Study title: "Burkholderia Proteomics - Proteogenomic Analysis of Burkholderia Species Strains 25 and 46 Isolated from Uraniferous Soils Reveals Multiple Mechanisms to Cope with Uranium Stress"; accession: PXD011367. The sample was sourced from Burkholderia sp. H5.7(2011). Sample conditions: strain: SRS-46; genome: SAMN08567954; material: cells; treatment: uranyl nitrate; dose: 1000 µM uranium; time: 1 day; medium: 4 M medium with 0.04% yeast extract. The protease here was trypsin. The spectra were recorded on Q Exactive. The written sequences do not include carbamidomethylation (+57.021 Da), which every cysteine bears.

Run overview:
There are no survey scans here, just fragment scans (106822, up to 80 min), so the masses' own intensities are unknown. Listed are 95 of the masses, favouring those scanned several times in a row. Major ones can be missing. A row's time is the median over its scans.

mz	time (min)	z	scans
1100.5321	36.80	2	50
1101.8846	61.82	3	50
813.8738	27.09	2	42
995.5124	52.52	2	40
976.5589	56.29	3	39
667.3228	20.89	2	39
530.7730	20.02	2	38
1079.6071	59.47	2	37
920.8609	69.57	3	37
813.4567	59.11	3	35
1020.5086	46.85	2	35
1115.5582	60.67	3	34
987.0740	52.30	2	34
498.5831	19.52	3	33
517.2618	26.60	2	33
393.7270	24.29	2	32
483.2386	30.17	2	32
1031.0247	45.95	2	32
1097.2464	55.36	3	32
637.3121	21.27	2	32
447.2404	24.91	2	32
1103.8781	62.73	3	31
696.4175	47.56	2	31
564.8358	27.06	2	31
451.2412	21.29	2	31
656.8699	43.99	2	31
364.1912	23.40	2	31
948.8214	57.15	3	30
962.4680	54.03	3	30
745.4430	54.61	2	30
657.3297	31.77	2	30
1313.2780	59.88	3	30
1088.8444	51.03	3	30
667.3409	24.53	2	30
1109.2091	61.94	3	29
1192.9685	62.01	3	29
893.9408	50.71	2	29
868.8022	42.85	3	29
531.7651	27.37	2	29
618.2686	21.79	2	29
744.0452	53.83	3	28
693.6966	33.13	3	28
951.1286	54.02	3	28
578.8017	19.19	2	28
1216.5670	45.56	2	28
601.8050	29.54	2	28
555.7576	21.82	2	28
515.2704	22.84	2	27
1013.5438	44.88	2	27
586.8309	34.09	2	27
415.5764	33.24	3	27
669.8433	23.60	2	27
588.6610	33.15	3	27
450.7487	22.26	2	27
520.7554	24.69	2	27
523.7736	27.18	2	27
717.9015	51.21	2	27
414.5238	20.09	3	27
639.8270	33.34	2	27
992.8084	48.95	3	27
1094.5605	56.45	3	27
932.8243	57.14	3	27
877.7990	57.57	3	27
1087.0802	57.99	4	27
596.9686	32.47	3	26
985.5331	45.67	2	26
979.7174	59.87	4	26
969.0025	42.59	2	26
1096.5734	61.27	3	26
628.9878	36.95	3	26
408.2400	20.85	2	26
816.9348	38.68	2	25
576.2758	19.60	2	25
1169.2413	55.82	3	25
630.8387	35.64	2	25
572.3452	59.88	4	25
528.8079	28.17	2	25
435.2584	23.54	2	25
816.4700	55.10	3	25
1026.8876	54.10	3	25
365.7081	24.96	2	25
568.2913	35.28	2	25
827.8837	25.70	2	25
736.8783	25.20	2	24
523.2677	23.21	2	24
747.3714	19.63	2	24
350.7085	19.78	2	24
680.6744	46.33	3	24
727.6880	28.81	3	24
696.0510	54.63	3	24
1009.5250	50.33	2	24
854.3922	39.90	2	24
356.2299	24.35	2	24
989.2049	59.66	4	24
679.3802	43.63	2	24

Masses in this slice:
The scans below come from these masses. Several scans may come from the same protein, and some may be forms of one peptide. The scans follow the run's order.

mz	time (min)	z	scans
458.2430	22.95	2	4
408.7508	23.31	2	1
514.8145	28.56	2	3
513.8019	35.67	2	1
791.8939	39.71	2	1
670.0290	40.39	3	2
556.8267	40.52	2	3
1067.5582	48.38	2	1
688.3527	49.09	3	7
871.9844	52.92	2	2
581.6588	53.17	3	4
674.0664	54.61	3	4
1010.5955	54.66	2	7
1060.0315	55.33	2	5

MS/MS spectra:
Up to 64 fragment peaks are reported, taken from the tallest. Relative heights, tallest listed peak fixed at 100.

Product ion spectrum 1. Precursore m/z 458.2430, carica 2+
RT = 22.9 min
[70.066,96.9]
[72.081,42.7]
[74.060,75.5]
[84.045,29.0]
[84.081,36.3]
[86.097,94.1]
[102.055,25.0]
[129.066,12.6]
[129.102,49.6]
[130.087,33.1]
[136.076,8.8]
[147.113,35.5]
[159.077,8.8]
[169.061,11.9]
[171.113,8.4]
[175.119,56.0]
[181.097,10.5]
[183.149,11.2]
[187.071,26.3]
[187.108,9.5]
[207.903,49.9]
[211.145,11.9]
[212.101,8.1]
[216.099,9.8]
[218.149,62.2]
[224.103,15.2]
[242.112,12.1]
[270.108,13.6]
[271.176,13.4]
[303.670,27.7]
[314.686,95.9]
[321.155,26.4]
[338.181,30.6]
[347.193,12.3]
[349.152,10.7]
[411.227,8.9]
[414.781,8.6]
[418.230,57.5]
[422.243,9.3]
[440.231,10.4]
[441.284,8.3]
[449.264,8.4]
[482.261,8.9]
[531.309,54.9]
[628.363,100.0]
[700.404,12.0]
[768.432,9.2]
Marked peaks:
70.066,immonium P
74.060,immonium T
84.045,immonium E-H2O
84.081,immonium K-NH3
86.097,immonium L/I
102.055,a1
129.102,y1-H2O
130.087,y1-NH3
147.113,y1
159.077,a2
169.061,b2-H2O
183.149,int. PL-CO
187.071,b2
211.145,int. PL
218.149,y2
270.108,b3-H2O
314.686,y6++
347.193,y3
418.230,y4
482.261,int. PLAEA
531.309,y5
628.363,y6
768.432,y8-H2O
Candidate: EGTPLAEAK [99%]

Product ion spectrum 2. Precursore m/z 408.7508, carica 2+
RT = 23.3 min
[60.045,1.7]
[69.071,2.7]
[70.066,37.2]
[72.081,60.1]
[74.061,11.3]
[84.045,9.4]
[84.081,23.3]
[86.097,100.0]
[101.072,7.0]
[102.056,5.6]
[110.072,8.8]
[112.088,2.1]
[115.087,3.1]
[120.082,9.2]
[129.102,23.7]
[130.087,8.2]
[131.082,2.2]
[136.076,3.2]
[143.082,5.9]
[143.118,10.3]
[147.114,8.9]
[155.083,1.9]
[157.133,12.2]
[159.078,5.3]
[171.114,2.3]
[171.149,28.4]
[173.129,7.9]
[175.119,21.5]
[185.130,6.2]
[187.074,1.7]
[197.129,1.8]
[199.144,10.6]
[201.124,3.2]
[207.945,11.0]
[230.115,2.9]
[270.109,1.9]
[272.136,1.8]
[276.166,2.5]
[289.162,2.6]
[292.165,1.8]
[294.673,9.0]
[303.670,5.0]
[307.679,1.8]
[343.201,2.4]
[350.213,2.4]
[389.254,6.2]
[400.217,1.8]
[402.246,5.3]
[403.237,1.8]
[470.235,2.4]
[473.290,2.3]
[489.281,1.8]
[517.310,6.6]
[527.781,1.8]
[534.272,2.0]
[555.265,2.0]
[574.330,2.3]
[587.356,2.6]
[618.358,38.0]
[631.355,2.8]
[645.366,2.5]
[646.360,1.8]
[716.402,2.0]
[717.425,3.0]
Marked peaks:
72.081,immonium V
74.061,immonium T
84.045,immonium Q-NH3
86.097,immonium L/I
101.072,immonium Q
112.088,immonium R-NH3
171.149,a2
175.119,y1
199.144,b2
230.115,int. QT
276.166,y2
350.213,y6-H2O++
389.254,y3
618.358,y5
717.425,y6
Candidate: VVQTLTR [45%] or anything else [55%]

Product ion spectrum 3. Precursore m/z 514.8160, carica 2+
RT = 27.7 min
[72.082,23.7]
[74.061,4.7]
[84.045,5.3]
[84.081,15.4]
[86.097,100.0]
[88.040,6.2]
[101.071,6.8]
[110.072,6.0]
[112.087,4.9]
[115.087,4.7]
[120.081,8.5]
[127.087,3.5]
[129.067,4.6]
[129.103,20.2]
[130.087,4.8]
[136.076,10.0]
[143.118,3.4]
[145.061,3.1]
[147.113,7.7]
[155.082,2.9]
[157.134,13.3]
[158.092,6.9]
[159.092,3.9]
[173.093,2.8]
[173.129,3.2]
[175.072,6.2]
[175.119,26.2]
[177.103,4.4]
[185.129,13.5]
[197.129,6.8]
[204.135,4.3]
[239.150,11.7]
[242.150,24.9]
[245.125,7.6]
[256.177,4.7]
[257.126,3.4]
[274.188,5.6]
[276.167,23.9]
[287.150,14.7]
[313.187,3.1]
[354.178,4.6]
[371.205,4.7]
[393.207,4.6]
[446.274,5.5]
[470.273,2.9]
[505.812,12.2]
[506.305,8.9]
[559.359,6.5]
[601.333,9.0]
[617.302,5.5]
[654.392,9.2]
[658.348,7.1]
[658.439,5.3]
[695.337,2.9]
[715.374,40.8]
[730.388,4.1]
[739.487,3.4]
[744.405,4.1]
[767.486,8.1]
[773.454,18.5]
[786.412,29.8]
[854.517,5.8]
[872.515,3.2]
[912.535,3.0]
Marked peaks:
72.082,immonium V
86.097,immonium L/I
88.040,immonium D
112.087,immonium R-NH3
157.134,int. IA-CO
158.092,y1-NH3
175.119,y1
185.129,int. IA
239.150,b2-NH3
245.125,y2-NH3
256.177,b2
354.178,b3-NH3
371.205,b3
446.274,y4
470.273,b4
505.812,parent-H2O++
506.305,parent-NH3++
559.359,y5
654.392,b6
739.487,a7
767.486,b7
773.454,y7
854.517,b8
912.535,y8-NH3
Candidate: VRDVIALSR [99%]

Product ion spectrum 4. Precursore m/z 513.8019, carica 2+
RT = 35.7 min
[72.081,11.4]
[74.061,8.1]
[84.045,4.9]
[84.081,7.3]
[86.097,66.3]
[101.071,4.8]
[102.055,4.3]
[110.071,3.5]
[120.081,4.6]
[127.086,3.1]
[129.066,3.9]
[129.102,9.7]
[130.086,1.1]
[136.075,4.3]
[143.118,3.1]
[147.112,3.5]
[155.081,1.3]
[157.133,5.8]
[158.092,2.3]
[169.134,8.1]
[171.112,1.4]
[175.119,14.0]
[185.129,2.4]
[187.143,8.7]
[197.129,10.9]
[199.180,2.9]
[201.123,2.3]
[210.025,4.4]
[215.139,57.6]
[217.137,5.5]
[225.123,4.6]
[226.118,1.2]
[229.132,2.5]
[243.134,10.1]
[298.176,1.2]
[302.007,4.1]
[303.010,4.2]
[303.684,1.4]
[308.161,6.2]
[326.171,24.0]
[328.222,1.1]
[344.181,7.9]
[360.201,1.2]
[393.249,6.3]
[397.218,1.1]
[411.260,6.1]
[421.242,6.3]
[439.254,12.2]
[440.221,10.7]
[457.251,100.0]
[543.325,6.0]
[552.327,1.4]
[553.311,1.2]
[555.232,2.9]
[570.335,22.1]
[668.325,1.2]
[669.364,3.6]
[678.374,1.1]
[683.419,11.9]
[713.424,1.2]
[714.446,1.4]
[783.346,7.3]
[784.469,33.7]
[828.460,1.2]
Marked peaks:
74.061,immonium T
84.045,immonium E-H2O
86.097,immonium L/I
101.071,immonium Q
102.055,a1
127.086,int. PG-CO
155.081,int. PG
158.092,y1-NH3
175.119,y1
215.139,a2
225.123,b2-H2O
229.132,y4++
243.134,b2
326.171,b3-H2O
328.222,int. ITL
344.181,b3
360.201,y3
439.254,b4-H2O
440.221,y4-NH3
457.251,y4
553.311,y5-NH3
570.335,y5
683.419,y6
784.469,y7
Candidate: EITLIPGQR [99%]

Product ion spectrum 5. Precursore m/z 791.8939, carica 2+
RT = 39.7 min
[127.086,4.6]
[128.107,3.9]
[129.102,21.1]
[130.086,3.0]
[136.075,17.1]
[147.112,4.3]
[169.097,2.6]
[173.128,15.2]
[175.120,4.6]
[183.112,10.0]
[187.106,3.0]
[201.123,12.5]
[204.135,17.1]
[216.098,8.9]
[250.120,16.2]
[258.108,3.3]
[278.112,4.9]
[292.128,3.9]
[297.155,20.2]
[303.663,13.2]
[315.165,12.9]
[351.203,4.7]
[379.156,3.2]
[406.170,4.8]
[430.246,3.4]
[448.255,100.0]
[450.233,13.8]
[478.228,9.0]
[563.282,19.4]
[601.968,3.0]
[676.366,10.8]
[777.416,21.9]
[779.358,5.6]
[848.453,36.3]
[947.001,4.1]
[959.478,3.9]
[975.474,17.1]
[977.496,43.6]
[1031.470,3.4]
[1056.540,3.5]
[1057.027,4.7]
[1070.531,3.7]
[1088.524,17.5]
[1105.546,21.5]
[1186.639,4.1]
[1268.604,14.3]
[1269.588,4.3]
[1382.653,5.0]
Marked peaks:
129.102,y1-H2O
130.086,y1-NH3
136.075,immonium Y
147.112,y1
173.128,a2
183.112,b2-H2O
187.106,y2-NH3
201.123,b2
204.135,y2
216.098,int. TN
250.120,int. NY-CO
258.108,int. QE
278.112,int. NY
292.128,int. YQ
297.155,b3-H2O
315.165,b3
351.203,y3
406.170,int. NYQ
430.246,y4-H2O
448.255,y4
450.233,a4
478.228,b4
563.282,y5
676.366,y6
777.416,y7
848.453,y8
959.478,y9-H2O
977.496,y9
1088.524,y10-NH3
1105.546,y10
1268.604,y11
1382.653,y12
Candidate: VTNYQEATIDPFGK [99%]

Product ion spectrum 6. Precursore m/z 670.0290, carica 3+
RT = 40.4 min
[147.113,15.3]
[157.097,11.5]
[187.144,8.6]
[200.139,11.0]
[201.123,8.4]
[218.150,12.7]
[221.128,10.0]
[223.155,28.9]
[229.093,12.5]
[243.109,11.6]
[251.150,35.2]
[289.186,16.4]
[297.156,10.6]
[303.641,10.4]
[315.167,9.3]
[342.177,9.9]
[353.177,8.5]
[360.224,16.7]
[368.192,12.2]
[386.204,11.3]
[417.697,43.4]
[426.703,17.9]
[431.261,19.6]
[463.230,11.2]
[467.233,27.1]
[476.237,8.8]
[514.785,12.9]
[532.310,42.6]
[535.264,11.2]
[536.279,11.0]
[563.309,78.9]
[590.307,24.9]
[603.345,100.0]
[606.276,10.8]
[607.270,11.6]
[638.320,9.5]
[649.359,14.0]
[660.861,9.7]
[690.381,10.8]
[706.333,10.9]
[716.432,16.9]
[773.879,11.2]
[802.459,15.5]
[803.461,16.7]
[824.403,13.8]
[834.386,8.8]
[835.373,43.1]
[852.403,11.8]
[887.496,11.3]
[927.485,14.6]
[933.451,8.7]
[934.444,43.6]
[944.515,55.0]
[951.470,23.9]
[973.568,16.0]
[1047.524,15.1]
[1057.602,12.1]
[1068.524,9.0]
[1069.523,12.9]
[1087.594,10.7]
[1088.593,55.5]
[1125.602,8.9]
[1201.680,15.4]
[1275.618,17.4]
Marked peaks:
147.113,y1
200.139,y2-H2O
201.123,y2-NH3
218.150,y2
229.093,int. GGN
243.109,b2
289.186,y3
303.641,b5-H2O++
315.167,int. ATAA
342.177,int. IGGN
353.177,b6-H2O++
360.224,y4
417.697,b7-H2O++
426.703,b7++
431.261,y5
463.230,int. PHVE
467.233,b8-H2O++
476.237,b8++
532.310,y6
603.345,y7
606.276,b5-H2O
706.333,b6-NH3
716.432,y8
824.403,a7
834.386,b7-H2O
835.373,b7-NH3
852.403,b7
887.496,y10
927.485,y11-NH3
933.451,b8-H2O
934.444,b8-NH3
944.515,y11
951.470,b8
1047.524,b9-NH3
1057.602,y12
1275.618,b12-NH3
Candidate: QNFPHVEVIGGNIATAAAAK [99%]

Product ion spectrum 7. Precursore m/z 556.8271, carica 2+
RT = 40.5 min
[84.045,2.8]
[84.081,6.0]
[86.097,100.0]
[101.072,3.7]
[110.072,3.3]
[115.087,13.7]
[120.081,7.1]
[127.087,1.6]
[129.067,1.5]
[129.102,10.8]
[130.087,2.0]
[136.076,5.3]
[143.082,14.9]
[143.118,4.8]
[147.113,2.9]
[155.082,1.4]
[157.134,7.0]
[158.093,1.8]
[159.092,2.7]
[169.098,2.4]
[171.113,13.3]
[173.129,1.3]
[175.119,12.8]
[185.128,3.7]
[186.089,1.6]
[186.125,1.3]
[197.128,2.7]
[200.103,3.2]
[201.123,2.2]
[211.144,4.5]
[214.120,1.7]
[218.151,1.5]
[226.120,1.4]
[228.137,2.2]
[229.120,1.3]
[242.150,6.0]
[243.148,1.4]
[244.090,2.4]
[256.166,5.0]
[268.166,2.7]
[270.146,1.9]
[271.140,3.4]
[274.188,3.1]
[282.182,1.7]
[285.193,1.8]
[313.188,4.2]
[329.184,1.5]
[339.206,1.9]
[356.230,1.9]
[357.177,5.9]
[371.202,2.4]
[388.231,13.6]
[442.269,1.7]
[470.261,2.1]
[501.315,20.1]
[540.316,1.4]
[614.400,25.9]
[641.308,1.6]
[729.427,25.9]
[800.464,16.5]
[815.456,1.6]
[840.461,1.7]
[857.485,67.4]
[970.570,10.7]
Marked peaks:
86.097,immonium L/I
101.072,int. GA-CO
115.087,a2
129.067,int. GA
143.082,b2
143.118,int. LG-CO
157.134,int. AL-CO
158.093,y1-NH3
171.113,int. LG
175.119,y1
185.128,int. AL
186.125,int. NV-CO
201.123,int. DL-CO
214.120,int. NV
228.137,int. LN
229.120,int. DL
242.150,int. ALG
256.166,b3
274.188,y2
285.193,a4
313.188,b4
357.177,int. LGAD
371.202,y3-NH3
388.231,y3
501.315,y4
614.400,y5
729.427,y6
800.464,y7
840.461,y8-NH3
857.485,y8
970.570,y9
Candidate: AALGADLLNVR [99%]

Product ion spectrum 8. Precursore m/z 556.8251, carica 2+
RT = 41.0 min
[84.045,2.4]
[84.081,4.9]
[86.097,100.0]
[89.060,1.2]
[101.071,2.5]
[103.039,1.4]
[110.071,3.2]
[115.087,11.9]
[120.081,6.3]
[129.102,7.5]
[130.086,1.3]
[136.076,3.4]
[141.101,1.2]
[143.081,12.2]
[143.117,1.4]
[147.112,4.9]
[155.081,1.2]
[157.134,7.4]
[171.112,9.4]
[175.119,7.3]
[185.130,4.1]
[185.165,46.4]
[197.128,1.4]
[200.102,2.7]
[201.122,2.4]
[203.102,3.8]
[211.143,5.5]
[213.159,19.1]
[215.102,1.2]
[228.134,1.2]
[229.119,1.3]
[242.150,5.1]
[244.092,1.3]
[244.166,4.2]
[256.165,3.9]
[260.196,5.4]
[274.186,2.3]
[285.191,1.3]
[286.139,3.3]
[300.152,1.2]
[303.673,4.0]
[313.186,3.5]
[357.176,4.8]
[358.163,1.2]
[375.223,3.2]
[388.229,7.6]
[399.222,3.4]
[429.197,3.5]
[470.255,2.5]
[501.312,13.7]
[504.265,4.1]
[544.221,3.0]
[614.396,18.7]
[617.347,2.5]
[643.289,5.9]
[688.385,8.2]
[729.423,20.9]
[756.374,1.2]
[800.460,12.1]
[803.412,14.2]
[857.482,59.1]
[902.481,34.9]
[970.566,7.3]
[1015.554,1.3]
The same precursor as scan 7. Recurring here: that scan's y2, y3, y4, y5, y6, y7, y8 and y9.
Marked peaks:
86.097,immonium L/I
115.087,a2
143.081,b2
143.117,int. LG-CO
157.134,int. AL-CO
171.112,int. LG
175.119,y1
185.130,int. AL
201.122,int. DL-CO
228.134,int. LN
229.119,int. DL
242.150,int. ALG
244.092,int. GAD
256.165,b3
274.186,y2
285.191,a4
300.152,int. ADL
313.186,b4
357.176,int. LGAD
388.229,y3
501.312,y4
614.396,y5
729.423,y6
800.460,y7
857.482,y8
970.566,y9
Candidate: AALGADLLNVR [99%]

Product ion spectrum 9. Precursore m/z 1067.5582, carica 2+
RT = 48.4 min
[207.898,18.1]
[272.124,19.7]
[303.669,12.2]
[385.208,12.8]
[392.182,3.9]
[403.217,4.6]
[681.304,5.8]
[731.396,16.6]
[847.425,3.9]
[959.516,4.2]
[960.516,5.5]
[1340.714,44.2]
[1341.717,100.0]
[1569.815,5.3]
Marked peaks: none made
Candidate: unassigned

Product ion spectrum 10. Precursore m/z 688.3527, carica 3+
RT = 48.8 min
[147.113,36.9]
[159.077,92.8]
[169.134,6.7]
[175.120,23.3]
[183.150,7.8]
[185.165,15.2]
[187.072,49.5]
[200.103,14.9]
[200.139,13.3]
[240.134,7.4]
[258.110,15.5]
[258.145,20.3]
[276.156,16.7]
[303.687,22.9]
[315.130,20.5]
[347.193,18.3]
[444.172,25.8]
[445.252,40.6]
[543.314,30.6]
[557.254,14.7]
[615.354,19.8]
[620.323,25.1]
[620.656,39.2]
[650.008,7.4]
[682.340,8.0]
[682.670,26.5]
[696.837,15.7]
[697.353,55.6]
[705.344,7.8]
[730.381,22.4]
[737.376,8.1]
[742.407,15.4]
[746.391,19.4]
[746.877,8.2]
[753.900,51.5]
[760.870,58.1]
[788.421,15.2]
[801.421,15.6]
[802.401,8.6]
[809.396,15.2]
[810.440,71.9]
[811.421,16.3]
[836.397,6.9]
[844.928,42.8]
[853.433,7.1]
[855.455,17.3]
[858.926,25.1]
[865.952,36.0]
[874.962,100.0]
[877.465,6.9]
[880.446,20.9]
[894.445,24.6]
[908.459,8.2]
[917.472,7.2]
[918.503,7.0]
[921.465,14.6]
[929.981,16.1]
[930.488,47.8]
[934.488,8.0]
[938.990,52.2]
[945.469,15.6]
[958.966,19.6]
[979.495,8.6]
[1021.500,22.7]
Marked peaks: none made
Candidate: not identified

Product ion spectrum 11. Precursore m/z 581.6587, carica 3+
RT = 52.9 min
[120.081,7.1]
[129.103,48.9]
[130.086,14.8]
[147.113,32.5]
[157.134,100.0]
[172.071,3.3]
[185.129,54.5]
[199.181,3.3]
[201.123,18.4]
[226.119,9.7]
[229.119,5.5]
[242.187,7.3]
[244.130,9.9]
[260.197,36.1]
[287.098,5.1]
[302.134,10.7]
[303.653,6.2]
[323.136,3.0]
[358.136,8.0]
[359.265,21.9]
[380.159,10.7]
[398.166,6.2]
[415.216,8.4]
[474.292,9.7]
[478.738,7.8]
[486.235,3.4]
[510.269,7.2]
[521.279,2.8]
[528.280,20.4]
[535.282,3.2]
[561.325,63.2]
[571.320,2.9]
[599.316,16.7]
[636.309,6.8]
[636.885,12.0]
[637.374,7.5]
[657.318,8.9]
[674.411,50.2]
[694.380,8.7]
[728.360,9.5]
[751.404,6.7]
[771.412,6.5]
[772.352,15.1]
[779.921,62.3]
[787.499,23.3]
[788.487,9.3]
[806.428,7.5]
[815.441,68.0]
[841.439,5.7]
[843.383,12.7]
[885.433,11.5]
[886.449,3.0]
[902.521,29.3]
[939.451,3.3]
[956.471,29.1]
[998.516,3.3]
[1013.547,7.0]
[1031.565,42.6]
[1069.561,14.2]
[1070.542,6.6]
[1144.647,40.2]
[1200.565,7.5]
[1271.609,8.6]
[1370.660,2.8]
Marked peaks:
157.134,a2
172.071,int. GN
185.129,b2
201.123,int. IS
474.292,y4
561.325,y5
674.411,y6
694.380,y13++
751.404,y14++
771.412,y15-NH3++
779.921,y15++
787.499,y7
806.428,y16-H2O++
815.441,y16++
939.451,b10-NH3
956.471,b10
1069.561,b11
Candidate: IAGNLTDAAEIISVSLR [90%]

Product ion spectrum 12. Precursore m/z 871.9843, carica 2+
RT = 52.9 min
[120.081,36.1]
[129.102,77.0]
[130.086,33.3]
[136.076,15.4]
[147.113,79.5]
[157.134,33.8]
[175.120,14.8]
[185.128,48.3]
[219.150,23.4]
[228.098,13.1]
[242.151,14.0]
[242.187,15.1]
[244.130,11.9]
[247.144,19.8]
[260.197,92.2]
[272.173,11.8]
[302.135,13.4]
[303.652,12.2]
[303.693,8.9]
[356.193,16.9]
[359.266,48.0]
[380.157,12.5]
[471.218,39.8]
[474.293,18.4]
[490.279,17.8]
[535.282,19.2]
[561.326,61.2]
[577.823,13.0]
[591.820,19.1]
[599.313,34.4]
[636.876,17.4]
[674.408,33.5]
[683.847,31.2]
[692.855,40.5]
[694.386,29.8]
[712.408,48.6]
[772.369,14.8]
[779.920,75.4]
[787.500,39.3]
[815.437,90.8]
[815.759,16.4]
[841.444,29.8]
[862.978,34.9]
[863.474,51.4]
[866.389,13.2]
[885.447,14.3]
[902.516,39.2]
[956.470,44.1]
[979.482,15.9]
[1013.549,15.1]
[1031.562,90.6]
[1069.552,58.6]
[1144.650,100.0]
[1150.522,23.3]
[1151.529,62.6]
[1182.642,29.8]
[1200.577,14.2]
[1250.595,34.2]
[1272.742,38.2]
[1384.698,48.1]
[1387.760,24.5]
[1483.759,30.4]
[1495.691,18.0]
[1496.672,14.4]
Same neutral mass as scan 11, in a different charge state and at about the same time. Shared peaks include scan 11's b10, b11, y5, y6, y7, y13++, y15++ and y16++.
Marked peaks:
157.134,a2
175.120,y1
185.128,b2
242.151,b3
356.193,b4
561.326,y5
674.408,y6
694.386,y13++
779.920,y15++
787.500,y7
815.437,y16++
862.978,parent-H2O++
863.474,parent-NH3++
956.470,b10
1069.552,b11
1182.642,b12
1387.760,y13
Candidate: IAGNLTDAAEIISVSLR [98%]

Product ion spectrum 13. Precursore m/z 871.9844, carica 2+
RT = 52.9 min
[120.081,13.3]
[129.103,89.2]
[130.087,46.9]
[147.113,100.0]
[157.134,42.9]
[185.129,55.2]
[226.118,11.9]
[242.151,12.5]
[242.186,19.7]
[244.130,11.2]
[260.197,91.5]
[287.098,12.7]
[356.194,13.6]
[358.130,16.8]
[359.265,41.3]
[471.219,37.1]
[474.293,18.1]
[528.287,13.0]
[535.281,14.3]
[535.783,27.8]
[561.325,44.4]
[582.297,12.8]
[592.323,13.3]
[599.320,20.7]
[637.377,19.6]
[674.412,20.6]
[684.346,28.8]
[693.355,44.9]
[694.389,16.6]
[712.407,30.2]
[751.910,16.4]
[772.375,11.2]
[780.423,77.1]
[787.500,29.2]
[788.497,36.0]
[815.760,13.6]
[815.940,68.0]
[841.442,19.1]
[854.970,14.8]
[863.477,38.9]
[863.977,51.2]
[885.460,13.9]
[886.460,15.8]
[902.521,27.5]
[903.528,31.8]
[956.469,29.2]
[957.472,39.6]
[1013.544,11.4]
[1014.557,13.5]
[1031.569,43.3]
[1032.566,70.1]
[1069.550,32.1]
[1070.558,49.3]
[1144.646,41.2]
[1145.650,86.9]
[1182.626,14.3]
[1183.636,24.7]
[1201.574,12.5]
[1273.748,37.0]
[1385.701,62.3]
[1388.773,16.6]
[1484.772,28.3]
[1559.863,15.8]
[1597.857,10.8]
Same neutral mass as scan 11, at another charge and at about the same time. The peaks in common include that scan's b2, b10, b11, y5, y6, y7 and y13++.
Marked peaks:
157.134,a2
185.129,b2
242.151,b3
356.194,b4
561.325,y5
674.412,y6
694.389,y13++
787.500,y7
863.477,parent-NH3++
863.977,parent-NH3++ isotope
956.469,b10
1069.550,b11
1182.626,b12
1484.772,y14-NH3
Candidate: IAGNLTDAAEIISVSLR [90%]

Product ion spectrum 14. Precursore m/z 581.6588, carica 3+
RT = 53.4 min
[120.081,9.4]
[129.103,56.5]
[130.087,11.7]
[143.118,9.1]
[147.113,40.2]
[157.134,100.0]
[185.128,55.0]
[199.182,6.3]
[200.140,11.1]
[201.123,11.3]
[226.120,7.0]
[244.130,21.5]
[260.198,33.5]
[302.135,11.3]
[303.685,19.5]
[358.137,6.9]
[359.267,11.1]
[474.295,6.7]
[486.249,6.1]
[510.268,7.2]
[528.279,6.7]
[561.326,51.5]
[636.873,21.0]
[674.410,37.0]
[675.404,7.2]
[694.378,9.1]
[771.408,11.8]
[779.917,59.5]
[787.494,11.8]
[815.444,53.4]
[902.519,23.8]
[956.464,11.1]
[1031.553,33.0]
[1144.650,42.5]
The same precursor as scan 11. Shared peaks include that scan's b10, y4, y5, y6, y7, y13++, y15++ and y16++.
Marked peaks:
157.134,a2
185.128,b2
474.295,y4
561.326,y5
674.410,y6
694.378,y13++
771.408,y15-NH3++
779.917,y15++
787.494,y7
815.444,y16++
956.464,b10
Candidate: IAGNLTDAAEIISVSLR [90%]

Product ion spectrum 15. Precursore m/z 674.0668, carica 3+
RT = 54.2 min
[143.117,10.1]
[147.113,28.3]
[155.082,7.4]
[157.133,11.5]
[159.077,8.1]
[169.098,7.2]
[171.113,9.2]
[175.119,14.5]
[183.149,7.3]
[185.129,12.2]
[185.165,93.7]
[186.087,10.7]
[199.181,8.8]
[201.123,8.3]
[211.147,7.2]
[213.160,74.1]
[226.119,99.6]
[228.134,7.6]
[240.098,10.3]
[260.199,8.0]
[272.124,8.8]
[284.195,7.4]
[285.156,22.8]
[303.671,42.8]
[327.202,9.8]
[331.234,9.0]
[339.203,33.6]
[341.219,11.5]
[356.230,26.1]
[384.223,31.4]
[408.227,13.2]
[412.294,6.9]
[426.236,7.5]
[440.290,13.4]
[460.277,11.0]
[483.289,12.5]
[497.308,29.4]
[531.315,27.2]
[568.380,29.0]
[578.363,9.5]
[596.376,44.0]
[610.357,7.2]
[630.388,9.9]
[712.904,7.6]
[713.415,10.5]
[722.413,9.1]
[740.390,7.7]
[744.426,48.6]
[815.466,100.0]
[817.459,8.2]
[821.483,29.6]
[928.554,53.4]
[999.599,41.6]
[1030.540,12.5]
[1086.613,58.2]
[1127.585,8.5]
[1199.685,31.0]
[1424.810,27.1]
Marked peaks:
143.117,int. VA-CO
147.113,y1
157.133,int. AI-CO
159.077,int. SA
171.113,int. VA
185.129,int. AI
185.165,a2
186.087,int. AN
201.123,int. IS
213.160,b2
226.119,int. PQ
228.134,int. VAG
260.199,y2
272.124,int. AEA
284.195,b3
285.156,int. ANV
327.202,int. VAGV
331.234,y3
339.203,int. PQI
341.219,b4
408.227,y8++
412.294,a5
426.236,int. PQIS
440.290,b5
460.277,y4
497.308,b6
531.315,y5
568.380,a7
578.363,b7-H2O
596.376,b7
610.357,int. PQISAI
630.388,y6
712.904,y14++
744.426,y7
815.466,y8
821.483,b9
928.554,y9
999.599,y10
1086.613,y11
1199.685,y12
1424.810,y14
Candidate: IVAGVGVPQISAIANVAEALK [99%]

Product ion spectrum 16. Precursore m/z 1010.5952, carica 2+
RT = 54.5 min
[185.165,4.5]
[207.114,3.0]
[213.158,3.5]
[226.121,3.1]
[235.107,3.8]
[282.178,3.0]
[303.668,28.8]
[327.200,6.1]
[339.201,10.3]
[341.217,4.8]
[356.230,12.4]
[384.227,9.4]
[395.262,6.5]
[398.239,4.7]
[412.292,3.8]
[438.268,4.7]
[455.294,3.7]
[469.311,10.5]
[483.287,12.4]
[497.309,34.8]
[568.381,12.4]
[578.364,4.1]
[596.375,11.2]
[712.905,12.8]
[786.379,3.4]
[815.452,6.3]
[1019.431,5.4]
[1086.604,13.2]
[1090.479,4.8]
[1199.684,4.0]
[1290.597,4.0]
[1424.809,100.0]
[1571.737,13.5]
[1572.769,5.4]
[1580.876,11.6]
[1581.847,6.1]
Same neutral mass as scan 15, in a different charge state and at about the same time. Recurring here: scan 15's b4, b6, b7, y8, y11, y12, y14 and y14++.
Marked peaks:
185.165,a2
213.158,b2
327.200,int. VAGV
339.201,int. PQI
341.217,b4
398.239,int. IANV
438.268,int. VPQI
469.311,a6
497.309,b6
568.381,a7
578.364,b7-H2O
596.375,b7
712.905,y14++
815.452,y8
1086.604,y11
1199.684,y12
1424.809,y14
1580.876,y16
Candidate: IVAGVGVPQISAIANVAEALK [90%]

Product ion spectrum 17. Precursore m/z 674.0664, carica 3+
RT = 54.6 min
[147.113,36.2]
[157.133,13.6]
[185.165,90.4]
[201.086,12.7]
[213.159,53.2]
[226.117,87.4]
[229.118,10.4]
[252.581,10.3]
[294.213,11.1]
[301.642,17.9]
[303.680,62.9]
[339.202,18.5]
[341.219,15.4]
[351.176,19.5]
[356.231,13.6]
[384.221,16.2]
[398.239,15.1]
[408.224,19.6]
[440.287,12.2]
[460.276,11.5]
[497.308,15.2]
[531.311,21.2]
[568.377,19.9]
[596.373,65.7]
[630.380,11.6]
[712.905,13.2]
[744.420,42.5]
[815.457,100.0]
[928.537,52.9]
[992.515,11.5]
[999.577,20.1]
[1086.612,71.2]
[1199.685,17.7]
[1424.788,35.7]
Same precursor as scan 15 and at about the same time. The peaks in common include that scan's y7, y8, y9, y10, y11, y12, y14 and y14++.
Marked peaks:
147.113,y1
185.165,a2
201.086,int. AE
213.159,b2
226.117,int. PQ
339.202,int. PQI
341.219,b4
398.239,int. IANV
440.287,b5
460.276,y4
497.308,b6
531.311,y5
568.377,a7
596.373,b7
630.380,y6
712.905,y14++
744.420,y7
815.457,y8
928.537,y9
999.577,y10
1086.612,y11
1199.685,y12
1424.788,y14
Candidate: IVAGVGVPQISAIANVAEALK [99%]

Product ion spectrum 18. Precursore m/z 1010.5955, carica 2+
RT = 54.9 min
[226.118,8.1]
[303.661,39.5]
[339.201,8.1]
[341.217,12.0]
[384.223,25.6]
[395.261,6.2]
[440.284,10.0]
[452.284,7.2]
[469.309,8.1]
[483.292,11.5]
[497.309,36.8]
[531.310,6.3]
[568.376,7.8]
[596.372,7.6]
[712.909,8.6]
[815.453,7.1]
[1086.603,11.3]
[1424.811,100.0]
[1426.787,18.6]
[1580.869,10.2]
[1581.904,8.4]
The same precursor as scan 16 and at about the same time. The peaks in common include scan 16's b4, b6, b7, y8, y11, y14, y14++ and y16.
Marked peaks:
226.118,int. PQ
339.201,int. PQI
341.217,b4
440.284,b5
469.309,a6
497.309,b6
531.310,y5
568.376,a7
596.372,b7
712.909,y14++
815.453,y8
1086.603,y11
1424.811,y14
1580.869,y16
Candidate: IVAGVGVPQISAIANVAEALK [90%]

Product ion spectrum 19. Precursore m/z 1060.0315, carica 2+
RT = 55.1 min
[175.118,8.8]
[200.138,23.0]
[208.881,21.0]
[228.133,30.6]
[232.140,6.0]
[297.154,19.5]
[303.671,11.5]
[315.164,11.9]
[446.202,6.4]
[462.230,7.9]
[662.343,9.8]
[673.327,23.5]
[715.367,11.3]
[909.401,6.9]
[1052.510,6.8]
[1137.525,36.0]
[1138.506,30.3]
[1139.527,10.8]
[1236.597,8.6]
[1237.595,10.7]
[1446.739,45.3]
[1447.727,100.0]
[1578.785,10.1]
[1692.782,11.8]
Marked peaks:
175.118,y1
200.138,a2
228.133,b2
232.140,y2
297.154,b3-H2O
315.164,b3
446.202,int. SLNM
462.230,y4
662.343,y6
673.327,b6
1137.525,y11
1236.597,y12
1237.595,y12 isotope
1446.739,y14
Candidate: NISLNMPLVSAAMDTVTEGR [90%]

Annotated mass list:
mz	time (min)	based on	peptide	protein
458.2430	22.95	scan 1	EGTPLAEAK	guaB
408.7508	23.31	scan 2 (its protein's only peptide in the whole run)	VVQTLTR (only a guess)	Uncharacterized protein (A0A107FFS6), if the peptide is right (rests on one peptide)
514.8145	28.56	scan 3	VRDVIALSR	guaB
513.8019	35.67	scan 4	EITLIPGQR	Type VI secretion system lipoprotein TssJ (A0A118KG44)
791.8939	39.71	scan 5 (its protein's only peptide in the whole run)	VTNYQEATIDPFGK	a variant or close relative of Amino acid deaminase (A0AB74D2B8) (rests on one peptide)
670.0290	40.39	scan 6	QNFPHVEVIGGNIATAAAAK	guaB
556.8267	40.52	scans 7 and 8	AALGADLLNVR	Type VI secretion system lipoprotein TssJ (A0A118KG44)
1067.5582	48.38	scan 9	unlabelled	-
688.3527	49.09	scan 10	unlabelled	-
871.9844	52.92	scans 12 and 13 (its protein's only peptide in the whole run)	IAGNLTDAAEIISVSLR	TetR family transcriptional regulator (A0A103ZQW3) (rests on one peptide)
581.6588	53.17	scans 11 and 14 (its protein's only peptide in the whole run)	IAGNLTDAAEIISVSLR	TetR family transcriptional regulator (A0A103ZQW3) (rests on one peptide)
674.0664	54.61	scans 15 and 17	IVAGVGVPQISAIANVAEALK	guaB
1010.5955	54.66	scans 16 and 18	IVAGVGVPQISAIANVAEALK	guaB
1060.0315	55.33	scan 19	NISLNMPLVSAAMDTVTEGR	guaB

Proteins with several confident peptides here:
- Scans 1, 3, 6, 15, 16, 17, 18 and 19: 5 peptides of Inosine-5'-monophosphate dehydrogenase (guaB, A0A2S8IY31, Burkholderia cepacia). These scans cover residues 36-55, 105-113, 162-170, 264-283 and 307-327 of its 486 residues.
- Scans 4, 7 and 8: 2 peptides of Type VI secretion system lipoprotein TssJ (WS90_20685, A0A118KG44, Burkholderia cepacia). These scans cover residues 105-124 of its 203 residues.